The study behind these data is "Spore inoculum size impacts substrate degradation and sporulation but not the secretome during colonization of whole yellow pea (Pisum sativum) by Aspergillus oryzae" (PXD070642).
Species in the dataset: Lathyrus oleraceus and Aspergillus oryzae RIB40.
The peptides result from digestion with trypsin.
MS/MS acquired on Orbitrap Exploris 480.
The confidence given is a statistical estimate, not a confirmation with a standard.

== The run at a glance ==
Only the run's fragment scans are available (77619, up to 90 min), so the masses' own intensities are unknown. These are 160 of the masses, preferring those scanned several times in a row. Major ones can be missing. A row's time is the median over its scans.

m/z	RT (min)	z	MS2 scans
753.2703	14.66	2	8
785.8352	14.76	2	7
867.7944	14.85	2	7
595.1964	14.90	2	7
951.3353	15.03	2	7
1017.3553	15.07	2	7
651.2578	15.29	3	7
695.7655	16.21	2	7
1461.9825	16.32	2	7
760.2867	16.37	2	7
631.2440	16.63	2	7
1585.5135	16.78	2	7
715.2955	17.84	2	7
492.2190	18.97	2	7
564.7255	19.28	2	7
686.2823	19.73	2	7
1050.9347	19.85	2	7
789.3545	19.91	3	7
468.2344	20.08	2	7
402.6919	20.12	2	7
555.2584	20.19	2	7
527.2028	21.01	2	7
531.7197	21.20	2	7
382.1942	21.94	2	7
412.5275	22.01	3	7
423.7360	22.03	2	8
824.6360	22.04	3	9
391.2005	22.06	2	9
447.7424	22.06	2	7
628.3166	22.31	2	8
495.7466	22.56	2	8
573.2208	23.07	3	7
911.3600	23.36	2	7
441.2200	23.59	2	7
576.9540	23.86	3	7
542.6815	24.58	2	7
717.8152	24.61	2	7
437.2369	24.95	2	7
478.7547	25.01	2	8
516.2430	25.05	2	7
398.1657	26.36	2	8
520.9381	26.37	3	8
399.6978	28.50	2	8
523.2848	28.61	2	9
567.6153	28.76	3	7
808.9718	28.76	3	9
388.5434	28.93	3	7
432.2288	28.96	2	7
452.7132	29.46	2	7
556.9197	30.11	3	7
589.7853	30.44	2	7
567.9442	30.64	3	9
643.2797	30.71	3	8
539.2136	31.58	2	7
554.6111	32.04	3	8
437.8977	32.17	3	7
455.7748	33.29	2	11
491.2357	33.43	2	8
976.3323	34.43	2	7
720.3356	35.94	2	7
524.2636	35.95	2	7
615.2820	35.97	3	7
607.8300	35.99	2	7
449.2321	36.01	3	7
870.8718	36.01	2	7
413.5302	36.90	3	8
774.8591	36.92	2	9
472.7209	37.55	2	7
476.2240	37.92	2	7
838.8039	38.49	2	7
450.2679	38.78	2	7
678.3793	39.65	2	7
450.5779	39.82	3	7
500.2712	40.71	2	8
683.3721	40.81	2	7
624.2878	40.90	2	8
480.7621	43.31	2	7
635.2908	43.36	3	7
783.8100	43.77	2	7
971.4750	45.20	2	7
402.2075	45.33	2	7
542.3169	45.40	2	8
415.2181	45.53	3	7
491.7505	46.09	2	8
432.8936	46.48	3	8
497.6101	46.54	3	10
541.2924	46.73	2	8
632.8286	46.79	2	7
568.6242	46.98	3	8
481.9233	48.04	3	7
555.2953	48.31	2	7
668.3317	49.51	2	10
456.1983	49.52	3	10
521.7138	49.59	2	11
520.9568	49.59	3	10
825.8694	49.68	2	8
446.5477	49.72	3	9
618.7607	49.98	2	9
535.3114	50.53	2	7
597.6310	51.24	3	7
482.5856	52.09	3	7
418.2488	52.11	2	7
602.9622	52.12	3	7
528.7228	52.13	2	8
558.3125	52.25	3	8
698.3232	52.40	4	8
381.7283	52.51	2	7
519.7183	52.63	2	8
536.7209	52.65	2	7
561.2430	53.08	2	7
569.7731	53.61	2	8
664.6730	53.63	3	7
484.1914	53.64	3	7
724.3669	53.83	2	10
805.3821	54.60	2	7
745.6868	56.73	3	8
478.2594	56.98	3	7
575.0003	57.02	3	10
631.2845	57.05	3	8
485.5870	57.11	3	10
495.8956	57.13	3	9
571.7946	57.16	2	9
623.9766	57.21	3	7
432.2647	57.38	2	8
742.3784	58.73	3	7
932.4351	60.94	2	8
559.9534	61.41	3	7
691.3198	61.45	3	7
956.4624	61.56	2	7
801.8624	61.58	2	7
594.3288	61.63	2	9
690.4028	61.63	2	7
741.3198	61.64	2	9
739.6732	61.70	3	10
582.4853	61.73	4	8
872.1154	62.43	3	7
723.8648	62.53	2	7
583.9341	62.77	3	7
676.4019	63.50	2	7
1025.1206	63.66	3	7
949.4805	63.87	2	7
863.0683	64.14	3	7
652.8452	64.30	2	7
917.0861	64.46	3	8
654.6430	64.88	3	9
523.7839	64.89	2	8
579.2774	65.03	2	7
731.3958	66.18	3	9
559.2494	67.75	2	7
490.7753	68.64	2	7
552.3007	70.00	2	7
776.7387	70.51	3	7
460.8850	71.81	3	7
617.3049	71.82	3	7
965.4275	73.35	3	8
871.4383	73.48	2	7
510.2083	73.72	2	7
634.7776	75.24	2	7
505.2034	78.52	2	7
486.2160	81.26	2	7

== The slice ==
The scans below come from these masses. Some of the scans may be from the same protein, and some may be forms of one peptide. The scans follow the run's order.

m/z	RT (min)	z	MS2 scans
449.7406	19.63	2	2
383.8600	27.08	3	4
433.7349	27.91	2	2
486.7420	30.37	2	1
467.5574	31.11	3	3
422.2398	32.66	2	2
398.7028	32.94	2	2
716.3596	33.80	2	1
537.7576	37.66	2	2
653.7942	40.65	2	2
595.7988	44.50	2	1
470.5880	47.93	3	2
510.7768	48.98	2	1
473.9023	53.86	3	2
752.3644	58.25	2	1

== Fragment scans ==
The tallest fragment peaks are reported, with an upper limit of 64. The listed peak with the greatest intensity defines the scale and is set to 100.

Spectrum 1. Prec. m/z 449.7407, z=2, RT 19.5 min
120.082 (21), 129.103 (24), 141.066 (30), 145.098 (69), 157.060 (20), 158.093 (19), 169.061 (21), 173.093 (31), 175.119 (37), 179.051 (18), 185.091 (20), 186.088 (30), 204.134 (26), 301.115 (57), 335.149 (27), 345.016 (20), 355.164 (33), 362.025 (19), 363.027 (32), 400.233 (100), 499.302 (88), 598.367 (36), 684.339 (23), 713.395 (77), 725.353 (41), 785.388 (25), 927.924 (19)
Top hit: ANDVVPQR (almost certain)
Source protein: DNA, SC011 (AO090011000302, Q2U0U4)
Labelled peaks: 400.233 is y3 | 499.302 is y4 | 713.395 is y6 | 301.115 is b3 | 175.119 is y1 | 598.367 is y5 | 186.088 is b2 | 169.061 is b2-NH3 | 158.093 is a2

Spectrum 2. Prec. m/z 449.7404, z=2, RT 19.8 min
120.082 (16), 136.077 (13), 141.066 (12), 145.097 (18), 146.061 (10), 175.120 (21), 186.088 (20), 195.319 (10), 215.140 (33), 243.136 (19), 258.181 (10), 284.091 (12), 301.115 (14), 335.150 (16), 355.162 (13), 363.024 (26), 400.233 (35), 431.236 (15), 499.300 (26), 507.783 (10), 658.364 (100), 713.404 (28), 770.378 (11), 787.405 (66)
The same precursor as scan 1 and at about the same time. Recurring here: scan 1's b2, b3, y1, y3, y4 and y6.
Top hit: ANDVVPQR (almost certain)
Source protein: DNA, SC011 (AO090011000302, Q2U0U4)
Labelled peaks: 400.233 is y3 | 713.404 is y6 | 499.300 is y4 | 175.120 is y1 | 186.088 is b2 | 301.115 is b3 | 284.091 is b3-NH3

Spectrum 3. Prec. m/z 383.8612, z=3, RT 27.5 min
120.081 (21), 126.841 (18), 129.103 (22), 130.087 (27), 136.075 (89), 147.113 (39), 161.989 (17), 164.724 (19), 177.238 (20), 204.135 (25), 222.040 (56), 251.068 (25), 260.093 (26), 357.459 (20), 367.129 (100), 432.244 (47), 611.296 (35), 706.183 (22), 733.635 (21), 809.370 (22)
Top hit: no confident match

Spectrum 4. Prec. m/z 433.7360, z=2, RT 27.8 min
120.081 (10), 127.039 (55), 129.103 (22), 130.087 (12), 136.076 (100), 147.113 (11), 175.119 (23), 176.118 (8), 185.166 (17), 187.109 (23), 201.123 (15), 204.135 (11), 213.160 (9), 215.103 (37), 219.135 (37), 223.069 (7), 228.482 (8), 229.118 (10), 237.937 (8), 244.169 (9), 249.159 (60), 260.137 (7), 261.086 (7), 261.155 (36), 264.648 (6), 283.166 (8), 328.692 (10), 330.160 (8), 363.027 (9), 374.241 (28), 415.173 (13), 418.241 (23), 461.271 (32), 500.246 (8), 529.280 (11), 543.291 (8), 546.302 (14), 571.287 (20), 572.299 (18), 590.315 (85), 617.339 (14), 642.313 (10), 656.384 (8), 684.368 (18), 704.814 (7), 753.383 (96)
Top hit: IYESLGGK (almost certain)
Source protein: Alpha-mannosidase (AO090005001458, Q2UPY6)
Labelled peaks: 136.076 is immonium Y | 753.383 is y7 | 590.315 is y6 | 249.159 is a2 | 261.155 is y3 | 461.271 is y5 | 374.241 is y4 | 187.109 is y2-NH3 | 129.103 is y1-H2O | 572.299 is y6-H2O | 201.123 is int. SL | 130.087 is y1-NH3 | 204.135 is y2 | 147.113 is y1
Apparently also in the isolation window: IDRDALAQSGVR/3 at m/z 434.24, with 175.119 is y1 | 229.118 is b2 | 418.241 is y4 | 500.246 is b4 | 546.302 is y5 | 571.287 is b5 | 617.339 is y6 | 684.368 is b6

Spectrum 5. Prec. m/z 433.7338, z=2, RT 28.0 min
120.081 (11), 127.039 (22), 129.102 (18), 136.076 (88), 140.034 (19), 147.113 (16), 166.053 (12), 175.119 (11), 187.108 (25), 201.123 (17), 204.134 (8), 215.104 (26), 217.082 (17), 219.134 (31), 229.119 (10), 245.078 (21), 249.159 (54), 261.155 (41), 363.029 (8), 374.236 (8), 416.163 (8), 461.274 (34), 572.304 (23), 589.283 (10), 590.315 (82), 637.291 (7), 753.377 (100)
The same precursor as scan 4 and at about the same time. The peaks in common include scan 4's y1, y2, y3, y4, y5, y6 and y7.
Top hit: IYESLGGK (almost certain)
Source protein: Alpha-mannosidase (AO090005001458, Q2UPY6)
Labelled peaks: 753.377 is y7 | 136.076 is immonium Y | 590.315 is y6 | 249.159 is a2 | 261.155 is y3 | 461.274 is y5 | 187.108 is y2-NH3 | 572.304 is y6-H2O | 129.102 is y1-H2O | 217.082 is int. ES | 201.123 is int. SL | 147.113 is y1 | 204.134 is y2 | 374.236 is y4

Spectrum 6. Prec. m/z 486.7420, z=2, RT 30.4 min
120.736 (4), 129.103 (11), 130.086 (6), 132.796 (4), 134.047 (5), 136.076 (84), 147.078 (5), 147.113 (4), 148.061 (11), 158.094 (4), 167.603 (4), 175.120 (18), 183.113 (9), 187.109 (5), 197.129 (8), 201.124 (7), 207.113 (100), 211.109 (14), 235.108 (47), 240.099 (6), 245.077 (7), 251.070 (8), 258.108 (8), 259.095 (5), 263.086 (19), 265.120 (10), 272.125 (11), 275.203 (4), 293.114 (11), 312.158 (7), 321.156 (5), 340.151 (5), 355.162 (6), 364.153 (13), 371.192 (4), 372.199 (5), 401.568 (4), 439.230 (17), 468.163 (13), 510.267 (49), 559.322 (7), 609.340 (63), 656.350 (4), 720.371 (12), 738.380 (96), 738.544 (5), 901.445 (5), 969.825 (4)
Top hit: AYEVATYR (almost certain)
Source protein: Alpha-mannosidase (AO090005001458, Q2UPY6)
Labelled peaks: 207.113 is a2 | 738.380 is y6 | 136.076 is immonium Y | 609.340 is y5 | 510.267 is y4 | 235.108 is b2 | 175.120 is y1 | 439.230 is y3 | 364.153 is b3 | 720.371 is y6-H2O | 293.114 is int. YE | 265.120 is int. TY | 901.445 is y7 | 321.156 is y2-NH3 | 158.094 is y1-NH3

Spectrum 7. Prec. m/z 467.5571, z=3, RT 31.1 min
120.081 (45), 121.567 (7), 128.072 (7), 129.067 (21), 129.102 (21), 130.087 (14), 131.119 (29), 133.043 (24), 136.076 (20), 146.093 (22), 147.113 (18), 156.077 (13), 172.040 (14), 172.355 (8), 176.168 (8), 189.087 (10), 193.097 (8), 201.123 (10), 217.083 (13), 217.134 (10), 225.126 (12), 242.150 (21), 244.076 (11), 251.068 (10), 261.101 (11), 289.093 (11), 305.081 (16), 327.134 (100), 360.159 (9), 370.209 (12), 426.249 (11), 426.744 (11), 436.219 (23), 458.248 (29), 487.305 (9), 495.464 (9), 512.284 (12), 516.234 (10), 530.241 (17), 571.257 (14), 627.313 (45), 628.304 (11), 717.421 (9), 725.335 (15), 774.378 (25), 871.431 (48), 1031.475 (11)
Top hit: LQQC[+57.0215]PFDEHVK (almost certain)
Source protein: Albumin (ALB, P02769, Bos taurus), a common contaminant
Labelled peaks: 871.431 is y7 | 627.313 is y5 | 120.081 is immonium F | 774.378 is y6 | 133.043 is immonium C(cam) | 436.219 is y7 2+ | 129.102 is y1-H2O | 242.150 is b2 | 147.113 is y1 | 530.241 is b4 | 130.087 is y1-NH3 | 571.257 is y9-H2O 2+ | 225.126 is b2-NH3 | 370.209 is b3 | 512.284 is y4 | 516.234 is y8 2+ | 360.159 is int. PFD

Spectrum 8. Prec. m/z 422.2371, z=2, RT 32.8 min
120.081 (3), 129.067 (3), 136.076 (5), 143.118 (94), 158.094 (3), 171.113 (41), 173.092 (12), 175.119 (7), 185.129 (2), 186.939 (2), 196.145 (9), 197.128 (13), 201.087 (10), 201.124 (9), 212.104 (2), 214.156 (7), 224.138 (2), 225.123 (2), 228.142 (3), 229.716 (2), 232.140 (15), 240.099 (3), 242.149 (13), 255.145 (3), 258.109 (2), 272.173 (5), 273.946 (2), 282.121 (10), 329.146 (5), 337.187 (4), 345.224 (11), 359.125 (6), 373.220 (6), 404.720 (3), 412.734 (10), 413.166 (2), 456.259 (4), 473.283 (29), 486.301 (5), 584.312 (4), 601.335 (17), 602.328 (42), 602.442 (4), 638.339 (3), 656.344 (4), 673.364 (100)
Top hit: QLEQIGR (less likely); alternatively QLEQLGR (less likely); alternatively QIEQLGR (less likely)
The sequence fits with Ile and with Leu.
Source protein: DNA, SC003 (AO090003001381, Q2UJ26)
Labelled peaks, taking the likeliest candidate: 602.328 is y5 | 473.283 is y4 | 232.140 is y2 | 242.149 is b2 | 345.224 is y3 | 175.119 is y1 | 214.156 is a2 | 456.259 is y4-NH3 | 584.312 is y5-H2O | 158.094 is y1-NH3 | 225.123 is b2-NH3 | 224.138 is b2-H2O

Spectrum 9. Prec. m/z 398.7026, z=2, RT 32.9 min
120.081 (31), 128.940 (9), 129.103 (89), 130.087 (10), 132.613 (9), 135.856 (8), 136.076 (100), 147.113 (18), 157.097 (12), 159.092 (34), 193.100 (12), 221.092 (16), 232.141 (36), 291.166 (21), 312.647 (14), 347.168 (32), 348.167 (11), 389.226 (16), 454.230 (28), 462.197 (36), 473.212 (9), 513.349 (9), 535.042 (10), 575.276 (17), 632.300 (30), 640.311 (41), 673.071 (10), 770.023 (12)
Top hit: GVWYGSK (highly likely)
Source protein: DNA, SC011 (AO090011000302, Q2U0U4)
Labelled peaks: 136.076 is immonium Y | 129.103 is a2 | 640.311 is y5 | 159.092 is immonium W | 454.230 is y4 | 291.166 is y3 | 147.113 is y1 | 221.092 is int. YG | 157.097 is b2 | 130.087 is y1-NH3

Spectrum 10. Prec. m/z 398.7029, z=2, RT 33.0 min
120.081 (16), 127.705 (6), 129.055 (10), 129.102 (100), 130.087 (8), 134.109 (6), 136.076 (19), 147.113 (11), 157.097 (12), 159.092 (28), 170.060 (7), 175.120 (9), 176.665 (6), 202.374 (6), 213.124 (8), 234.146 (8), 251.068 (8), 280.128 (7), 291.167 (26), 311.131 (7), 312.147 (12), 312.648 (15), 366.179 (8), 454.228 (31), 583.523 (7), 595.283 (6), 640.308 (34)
Same precursor as scan 9 and at about the same time. The peaks in common include that scan's b2, y1, y3, y4 and y5.
Top hit: GVWYGSK (almost certain)
Source protein: DNA, SC011 (AO090011000302, Q2U0U4)
Labelled peaks: 129.102 is a2 | 640.308 is y5 | 454.228 is y4 | 159.092 is immonium W | 291.167 is y3 | 136.076 is immonium Y | 157.097 is b2 | 312.147 is y5-NH3 2+ | 147.113 is y1 | 234.146 is y2 | 130.087 is y1-NH3

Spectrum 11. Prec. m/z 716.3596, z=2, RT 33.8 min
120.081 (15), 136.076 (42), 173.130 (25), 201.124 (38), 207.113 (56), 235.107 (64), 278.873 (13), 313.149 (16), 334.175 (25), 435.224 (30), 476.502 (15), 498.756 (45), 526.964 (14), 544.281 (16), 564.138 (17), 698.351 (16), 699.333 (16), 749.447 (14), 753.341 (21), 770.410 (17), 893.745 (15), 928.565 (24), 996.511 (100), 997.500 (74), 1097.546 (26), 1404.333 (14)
Top hit: AYVTPEGPATEAPK as its M+1 isotope (more likely than not)
Source protein: DNA, SC011 (AO090011000302, Q2U0U4), if the peptide is right
Labelled peaks: 996.511 is y10 | 235.107 is b2 | 207.113 is a2 | 498.756 is y10 2+ | 136.076 is immonium Y | 201.124 is int. VT | 435.224 is b4 | 1097.546 is y11 | 334.175 is b3 | 173.130 is int. VT-CO | 770.410 is y8

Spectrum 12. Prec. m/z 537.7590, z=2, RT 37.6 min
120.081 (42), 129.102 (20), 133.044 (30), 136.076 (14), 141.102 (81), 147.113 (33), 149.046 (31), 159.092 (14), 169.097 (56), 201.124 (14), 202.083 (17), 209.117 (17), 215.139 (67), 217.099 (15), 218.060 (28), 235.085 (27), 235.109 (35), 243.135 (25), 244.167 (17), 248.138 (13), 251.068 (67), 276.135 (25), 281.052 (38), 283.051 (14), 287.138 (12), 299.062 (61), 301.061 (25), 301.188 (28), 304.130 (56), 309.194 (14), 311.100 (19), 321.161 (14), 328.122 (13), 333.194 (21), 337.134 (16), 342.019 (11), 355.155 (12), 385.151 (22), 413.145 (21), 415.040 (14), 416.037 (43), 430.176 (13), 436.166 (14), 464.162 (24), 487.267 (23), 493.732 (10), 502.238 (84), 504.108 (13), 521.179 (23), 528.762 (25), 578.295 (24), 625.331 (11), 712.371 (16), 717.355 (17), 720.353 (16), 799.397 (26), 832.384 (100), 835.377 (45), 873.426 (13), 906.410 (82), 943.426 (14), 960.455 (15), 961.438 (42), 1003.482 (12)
Top hit: LEDTEWGPK (almost certain)
Source protein: DNA, SC026 (AO090026000772, Q2UE39)
Labelled peaks: 832.384 is y7 | 215.139 is a2 | 961.438 is y8 | 147.113 is y1 | 301.188 is y3 | 528.762 is precursor-H2O 2+ | 243.135 is b2 | 487.267 is y4 | 129.102 is y1-H2O | 717.355 is y6 | 244.167 is y2 | 159.092 is immonium W | 943.426 is y8-H2O

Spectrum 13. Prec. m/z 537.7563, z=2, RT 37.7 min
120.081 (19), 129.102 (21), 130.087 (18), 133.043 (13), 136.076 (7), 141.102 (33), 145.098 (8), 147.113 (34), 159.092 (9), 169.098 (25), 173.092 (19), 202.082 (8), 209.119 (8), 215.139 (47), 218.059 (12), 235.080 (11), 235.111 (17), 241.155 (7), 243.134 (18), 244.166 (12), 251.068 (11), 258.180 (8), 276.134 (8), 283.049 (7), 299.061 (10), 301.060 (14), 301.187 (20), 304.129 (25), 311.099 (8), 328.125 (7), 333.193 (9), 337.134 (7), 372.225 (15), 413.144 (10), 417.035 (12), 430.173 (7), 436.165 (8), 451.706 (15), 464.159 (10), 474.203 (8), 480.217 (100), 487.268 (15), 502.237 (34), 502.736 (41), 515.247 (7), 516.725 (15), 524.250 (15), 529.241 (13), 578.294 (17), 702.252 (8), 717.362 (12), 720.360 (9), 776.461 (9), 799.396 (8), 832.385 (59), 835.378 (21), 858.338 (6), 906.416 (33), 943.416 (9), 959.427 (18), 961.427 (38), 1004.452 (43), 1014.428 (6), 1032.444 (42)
Same precursor as scan 12 and at about the same time. Shared peaks include scan 12's b2, y1, y2, y3, y4, y6, y7 and y8.
Top hit: LEDTEWGPK (almost certain)
Source protein: DNA, SC026 (AO090026000772, Q2UE39)
Labelled peaks: 832.385 is y7 | 215.139 is a2 | 961.427 is y8 | 147.113 is y1 | 129.102 is y1-H2O | 301.187 is y3 | 130.087 is y1-NH3 | 243.134 is b2 | 487.268 is y4 | 529.241 is precursor-NH3 2+ | 717.362 is y6 | 244.166 is y2 | 943.416 is y8-H2O | 159.092 is immonium W | 474.203 is int. TEWG

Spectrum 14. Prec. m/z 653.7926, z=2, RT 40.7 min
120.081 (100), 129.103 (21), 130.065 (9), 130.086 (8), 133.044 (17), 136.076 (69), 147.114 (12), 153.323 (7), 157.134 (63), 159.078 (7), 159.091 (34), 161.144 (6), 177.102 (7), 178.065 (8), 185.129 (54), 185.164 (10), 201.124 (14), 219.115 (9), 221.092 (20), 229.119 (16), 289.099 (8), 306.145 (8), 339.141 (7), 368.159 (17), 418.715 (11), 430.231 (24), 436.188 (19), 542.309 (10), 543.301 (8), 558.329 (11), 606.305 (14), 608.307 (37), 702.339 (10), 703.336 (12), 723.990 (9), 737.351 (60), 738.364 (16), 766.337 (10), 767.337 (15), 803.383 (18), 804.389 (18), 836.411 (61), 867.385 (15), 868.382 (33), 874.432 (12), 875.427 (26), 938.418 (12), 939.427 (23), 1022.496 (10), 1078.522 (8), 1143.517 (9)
Top hit: YGFATC[+57.0215]GNLM[+15.9949]R as its M+1 isotope (more likely than not)
Source protein: Alpha-mannosidase (AO090005001458, Q2UPY6), if the peptide is right
Labelled peaks: 120.081 is immonium F | 136.076 is immonium Y | 868.382 is y7 isotope | 939.427 is y8 isotope | 221.092 is b2 | 804.389 is y7-CH4SO isotope | 803.383 is y7-CH4SO | 133.044 is immonium C(cam) | 368.159 is b3 | 867.385 is y7 | 767.337 is y6 isotope | 606.305 is y5 | 703.336 is y6-CH4SO isotope | 938.418 is y8 | 766.337 is y6 | 702.339 is y6-CH4SO | 542.309 is y5-CH4SO

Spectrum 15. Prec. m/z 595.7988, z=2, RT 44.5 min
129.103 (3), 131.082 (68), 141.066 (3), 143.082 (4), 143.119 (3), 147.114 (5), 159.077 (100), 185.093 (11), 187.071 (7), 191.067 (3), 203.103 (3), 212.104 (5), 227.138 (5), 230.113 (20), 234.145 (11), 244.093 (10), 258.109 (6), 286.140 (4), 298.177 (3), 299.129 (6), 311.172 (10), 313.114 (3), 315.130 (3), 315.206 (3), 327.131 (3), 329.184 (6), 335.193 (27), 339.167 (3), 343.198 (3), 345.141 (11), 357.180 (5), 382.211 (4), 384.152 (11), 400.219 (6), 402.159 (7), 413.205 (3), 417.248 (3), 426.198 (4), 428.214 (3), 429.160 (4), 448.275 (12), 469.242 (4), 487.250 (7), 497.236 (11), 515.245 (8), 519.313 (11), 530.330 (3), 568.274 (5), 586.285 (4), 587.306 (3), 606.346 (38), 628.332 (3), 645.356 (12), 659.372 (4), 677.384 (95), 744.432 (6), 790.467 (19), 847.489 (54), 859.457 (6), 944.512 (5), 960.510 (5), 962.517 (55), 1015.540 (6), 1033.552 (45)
Top hit: ETTDVDIELR (highly likely)
Source protein: Alpha-mannosidase (AO090005001458, Q2UPY6)
Labelled peaks: 645.356 is y5 | 859.457 is y7 | 400.219 is y3-NH3 | 744.432 is y6 | 960.510 is y8 | 429.160 is b4-H2O | 203.103 is a2 | 530.330 is y4 | 628.332 is y5-NH3 | 417.248 is y3
Apparently also in the isolation window: SAADGLASAITSK/2 at m/z 596.31, with 147.114 is y1 | 159.077 is b2 | 230.113 is b3 | 234.145 is y2 | 335.193 is y3 | 345.141 is b4 | 515.245 is b6 | 519.313 is y5 | 586.285 is b7 | 606.346 is y6 | 677.384 is y7 | 790.467 is y8 | 847.489 is y9 | 962.517 is y10 | 1033.552 is y11

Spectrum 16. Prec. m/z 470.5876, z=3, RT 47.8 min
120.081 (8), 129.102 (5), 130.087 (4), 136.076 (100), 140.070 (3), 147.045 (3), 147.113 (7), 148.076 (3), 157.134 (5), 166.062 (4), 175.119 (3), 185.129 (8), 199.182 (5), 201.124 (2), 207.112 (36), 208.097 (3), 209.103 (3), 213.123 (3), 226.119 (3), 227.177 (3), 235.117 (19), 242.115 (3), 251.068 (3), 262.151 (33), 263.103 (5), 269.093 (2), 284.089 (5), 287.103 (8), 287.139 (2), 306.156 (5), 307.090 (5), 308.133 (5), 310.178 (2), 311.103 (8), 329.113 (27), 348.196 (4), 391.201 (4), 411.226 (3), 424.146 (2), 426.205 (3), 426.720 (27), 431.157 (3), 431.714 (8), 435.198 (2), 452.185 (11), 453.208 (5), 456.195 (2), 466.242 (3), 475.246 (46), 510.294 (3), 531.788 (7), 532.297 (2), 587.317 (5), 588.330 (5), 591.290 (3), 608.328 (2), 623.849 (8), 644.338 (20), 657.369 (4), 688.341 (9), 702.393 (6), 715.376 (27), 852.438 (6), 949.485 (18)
Top hit: YAILPHAGPLDSR (almost certain)
Source protein: Alpha-mannosidase (AO090005001458, Q2UPY6)
Labelled peaks: 136.076 is immonium Y | 475.246 is y9 2+ | 207.112 is a2 | 262.151 is y2 | 426.720 is y8 2+ | 715.376 is y7 | 644.338 is y6 | 235.117 is int. PH | 949.485 is y9 | 185.129 is int. AI | 623.849 is y12 2+ | 531.788 is y10 2+ | 852.438 is y8 | 199.182 is int. IL-CO | 587.317 is y5 | 157.134 is int. AI-CO | 306.156 is int. PHA | 588.330 is y11 2+ | 348.196 is b3 | 227.177 is int. IL | 466.242 is y9-H2O 2+ | 226.119 is int. AGP | 175.119 is y1 | 209.103 is int. HA

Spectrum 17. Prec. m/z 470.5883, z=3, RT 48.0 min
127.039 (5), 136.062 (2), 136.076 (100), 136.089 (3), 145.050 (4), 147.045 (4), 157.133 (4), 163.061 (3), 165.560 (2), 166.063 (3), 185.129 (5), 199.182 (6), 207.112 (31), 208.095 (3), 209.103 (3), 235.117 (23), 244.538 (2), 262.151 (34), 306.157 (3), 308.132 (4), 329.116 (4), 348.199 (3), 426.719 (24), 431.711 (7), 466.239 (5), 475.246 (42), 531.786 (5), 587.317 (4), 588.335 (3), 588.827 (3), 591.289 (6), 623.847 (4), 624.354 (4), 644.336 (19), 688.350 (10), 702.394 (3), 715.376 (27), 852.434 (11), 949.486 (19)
The same precursor as scan 16 and at about the same time. Recurring here: scan 16's y7, y8, y8 2+, y9, y9 2+, y10 2+, y11 2+ and y12 2+.
Top hit: YAILPHAGPLDSR (almost certain)
Source protein: Alpha-mannosidase (AO090005001458, Q2UPY6)
Labelled peaks: 136.076 is immonium Y | 475.246 is y9 2+ | 262.151 is y2 | 207.112 is a2 | 715.376 is y7 | 426.719 is y8 2+ | 949.486 is y9 | 644.336 is y6 | 852.434 is y8 | 185.129 is int. AI | 531.786 is y10 2+ | 466.239 is y9-H2O 2+ | 157.133 is int. AI-CO | 624.354 is y12 2+ isotope | 623.847 is y12 2+ | 587.317 is y5 | 588.335 is y11 2+ | 209.103 is int. HA | 306.157 is int. PHA | 348.199 is b6 2+

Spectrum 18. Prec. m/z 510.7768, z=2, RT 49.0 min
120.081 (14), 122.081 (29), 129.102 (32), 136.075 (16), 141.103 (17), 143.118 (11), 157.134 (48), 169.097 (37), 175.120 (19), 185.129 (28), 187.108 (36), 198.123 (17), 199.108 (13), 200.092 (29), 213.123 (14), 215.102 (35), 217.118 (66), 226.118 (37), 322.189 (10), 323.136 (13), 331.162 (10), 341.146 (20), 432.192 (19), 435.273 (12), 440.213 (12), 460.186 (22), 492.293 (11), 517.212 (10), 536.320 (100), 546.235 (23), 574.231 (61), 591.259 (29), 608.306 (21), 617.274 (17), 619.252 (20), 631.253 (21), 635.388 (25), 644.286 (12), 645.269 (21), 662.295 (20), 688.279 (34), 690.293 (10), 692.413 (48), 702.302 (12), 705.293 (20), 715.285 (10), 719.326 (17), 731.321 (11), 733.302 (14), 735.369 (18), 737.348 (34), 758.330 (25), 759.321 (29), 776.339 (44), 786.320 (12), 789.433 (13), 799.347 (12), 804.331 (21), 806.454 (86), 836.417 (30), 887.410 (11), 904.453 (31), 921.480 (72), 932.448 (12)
Top hit: VDNGVTLFR (almost certain)
Source protein: DNA, SC026 (AO090026000772, Q2UE39)
Labelled peaks: 536.320 is y4 | 806.454 is y7 | 921.480 is y8 | 692.413 is y6 | 187.108 is a2 | 215.102 is b2 | 904.453 is y8-NH3 | 635.388 is y5 | 175.120 is y1 | 120.081 is immonium F | 789.433 is y7-NH3 | 435.273 is y3 | 322.189 is y2

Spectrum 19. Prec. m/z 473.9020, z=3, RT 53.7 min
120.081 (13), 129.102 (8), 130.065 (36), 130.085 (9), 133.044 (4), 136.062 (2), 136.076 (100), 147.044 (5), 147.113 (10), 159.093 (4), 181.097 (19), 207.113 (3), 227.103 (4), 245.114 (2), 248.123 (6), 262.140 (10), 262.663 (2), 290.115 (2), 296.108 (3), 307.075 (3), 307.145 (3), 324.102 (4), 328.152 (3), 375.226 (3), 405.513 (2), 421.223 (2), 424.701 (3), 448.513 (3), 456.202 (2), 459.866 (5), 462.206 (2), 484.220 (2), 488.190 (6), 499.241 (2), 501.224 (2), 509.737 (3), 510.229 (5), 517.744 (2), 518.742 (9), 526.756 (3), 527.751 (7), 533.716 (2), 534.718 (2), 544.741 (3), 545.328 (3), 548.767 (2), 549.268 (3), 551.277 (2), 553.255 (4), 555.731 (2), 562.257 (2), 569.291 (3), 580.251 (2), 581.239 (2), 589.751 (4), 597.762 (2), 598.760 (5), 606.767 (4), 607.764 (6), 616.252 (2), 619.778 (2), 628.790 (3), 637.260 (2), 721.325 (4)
Top hit: SLHTLFGDELC[+57.0215]K (more likely than not)
Source protein: Albumin (ALB, P02769, Bos taurus), a common contaminant, if the peptide is right
Labelled peaks: 120.081 is immonium F | 147.113 is y1 | 130.085 is y1-NH3 | 129.102 is y1-H2O | 721.325 is y6 | 133.044 is immonium C(cam) | 307.145 is y2 | 549.268 is y4 | 421.223 is b4-H2O | 290.115 is y2-NH3

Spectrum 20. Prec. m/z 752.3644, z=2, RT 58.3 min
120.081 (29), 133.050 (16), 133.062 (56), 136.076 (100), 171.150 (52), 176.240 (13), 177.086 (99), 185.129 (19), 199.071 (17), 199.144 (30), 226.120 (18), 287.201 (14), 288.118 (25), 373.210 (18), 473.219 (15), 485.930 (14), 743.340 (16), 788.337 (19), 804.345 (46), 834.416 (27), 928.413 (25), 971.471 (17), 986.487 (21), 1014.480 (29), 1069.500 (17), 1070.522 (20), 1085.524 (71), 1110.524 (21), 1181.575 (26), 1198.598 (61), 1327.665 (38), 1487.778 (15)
Top hit: AGYNFNHPLALESA (highly likely)
Source protein: Alpha-mannosidase (AO090005001458, Q2UPY6)
Labelled peaks: 136.076 is immonium Y | 177.086 is y2 | 1085.524 is b10 | 1198.598 is b11 | 804.345 is b7 | 1327.665 is b12 | 1014.480 is b9 | 120.081 is immonium F | 1181.575 is b11-NH3 | 288.118 is y3-H2O | 986.487 is a9 | 185.129 is int. LA

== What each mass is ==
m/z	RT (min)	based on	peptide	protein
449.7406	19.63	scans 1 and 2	ANDVVPQR	DNA, SC011 (Q2U0U4)
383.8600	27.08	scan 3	no label	-
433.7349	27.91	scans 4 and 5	IYESLGGK	Alpha-mannosidase (Q2UPY6)
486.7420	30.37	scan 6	AYEVATYR	Alpha-mannosidase (Q2UPY6)
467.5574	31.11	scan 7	LQQC[+57.0215]PFDEHVK	ALB of Bos taurus, a contaminant
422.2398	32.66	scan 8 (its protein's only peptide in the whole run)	QLEQIGR (I or L uncertain)	DNA, SC003 (Q2UJ26) (rests on one peptide)
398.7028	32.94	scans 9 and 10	GVWYGSK	DNA, SC011 (Q2U0U4)
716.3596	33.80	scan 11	AYVTPEGPATEAPK as its M+1 isotope (uncertain)	DNA, SC011 (Q2U0U4), if the peptide is right
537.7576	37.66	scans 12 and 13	LEDTEWGPK	DNA, SC026 (Q2UE39)
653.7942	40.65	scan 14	YGFATC[+57.0215]GNLM[+15.9949]R as its M+1 isotope (uncertain)	Alpha-mannosidase (Q2UPY6), if the peptide is right
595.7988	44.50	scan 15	ETTDVDIELR	Alpha-mannosidase (Q2UPY6)
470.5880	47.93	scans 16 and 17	YAILPHAGPLDSR	Alpha-mannosidase (Q2UPY6)
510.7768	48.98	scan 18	VDNGVTLFR	DNA, SC026 (Q2UE39)
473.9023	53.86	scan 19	SLHTLFGDELC[+57.0215]K (uncertain)	ALB of Bos taurus, a contaminant, if the peptide is right
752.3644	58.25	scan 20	AGYNFNHPLALESA	Alpha-mannosidase (Q2UPY6)

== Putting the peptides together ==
- Scans 1, 2, 9 and 10: 2 peptides of DNA, SC011 (AO090011000302, Q2U0U4). These scans cover residues 51-58 and 123-129 of its 277 residues. Scan 11 may belong here too.
- Scans 4, 5, 6, 15, 16, 17 and 20: 5 peptides of Alpha-mannosidase (AO090005001458, Q2UPY6). These scans cover residues 946-958, 962-975, 1026-1033 and 1067-1084 of its 1087 residues. Scan 14 may belong here too.
- Scans 12, 13 and 18: 2 peptides of DNA, SC026 (AO090026000772, Q2UE39). These scans cover residues 15-23 and 75-83 of its 119 residues.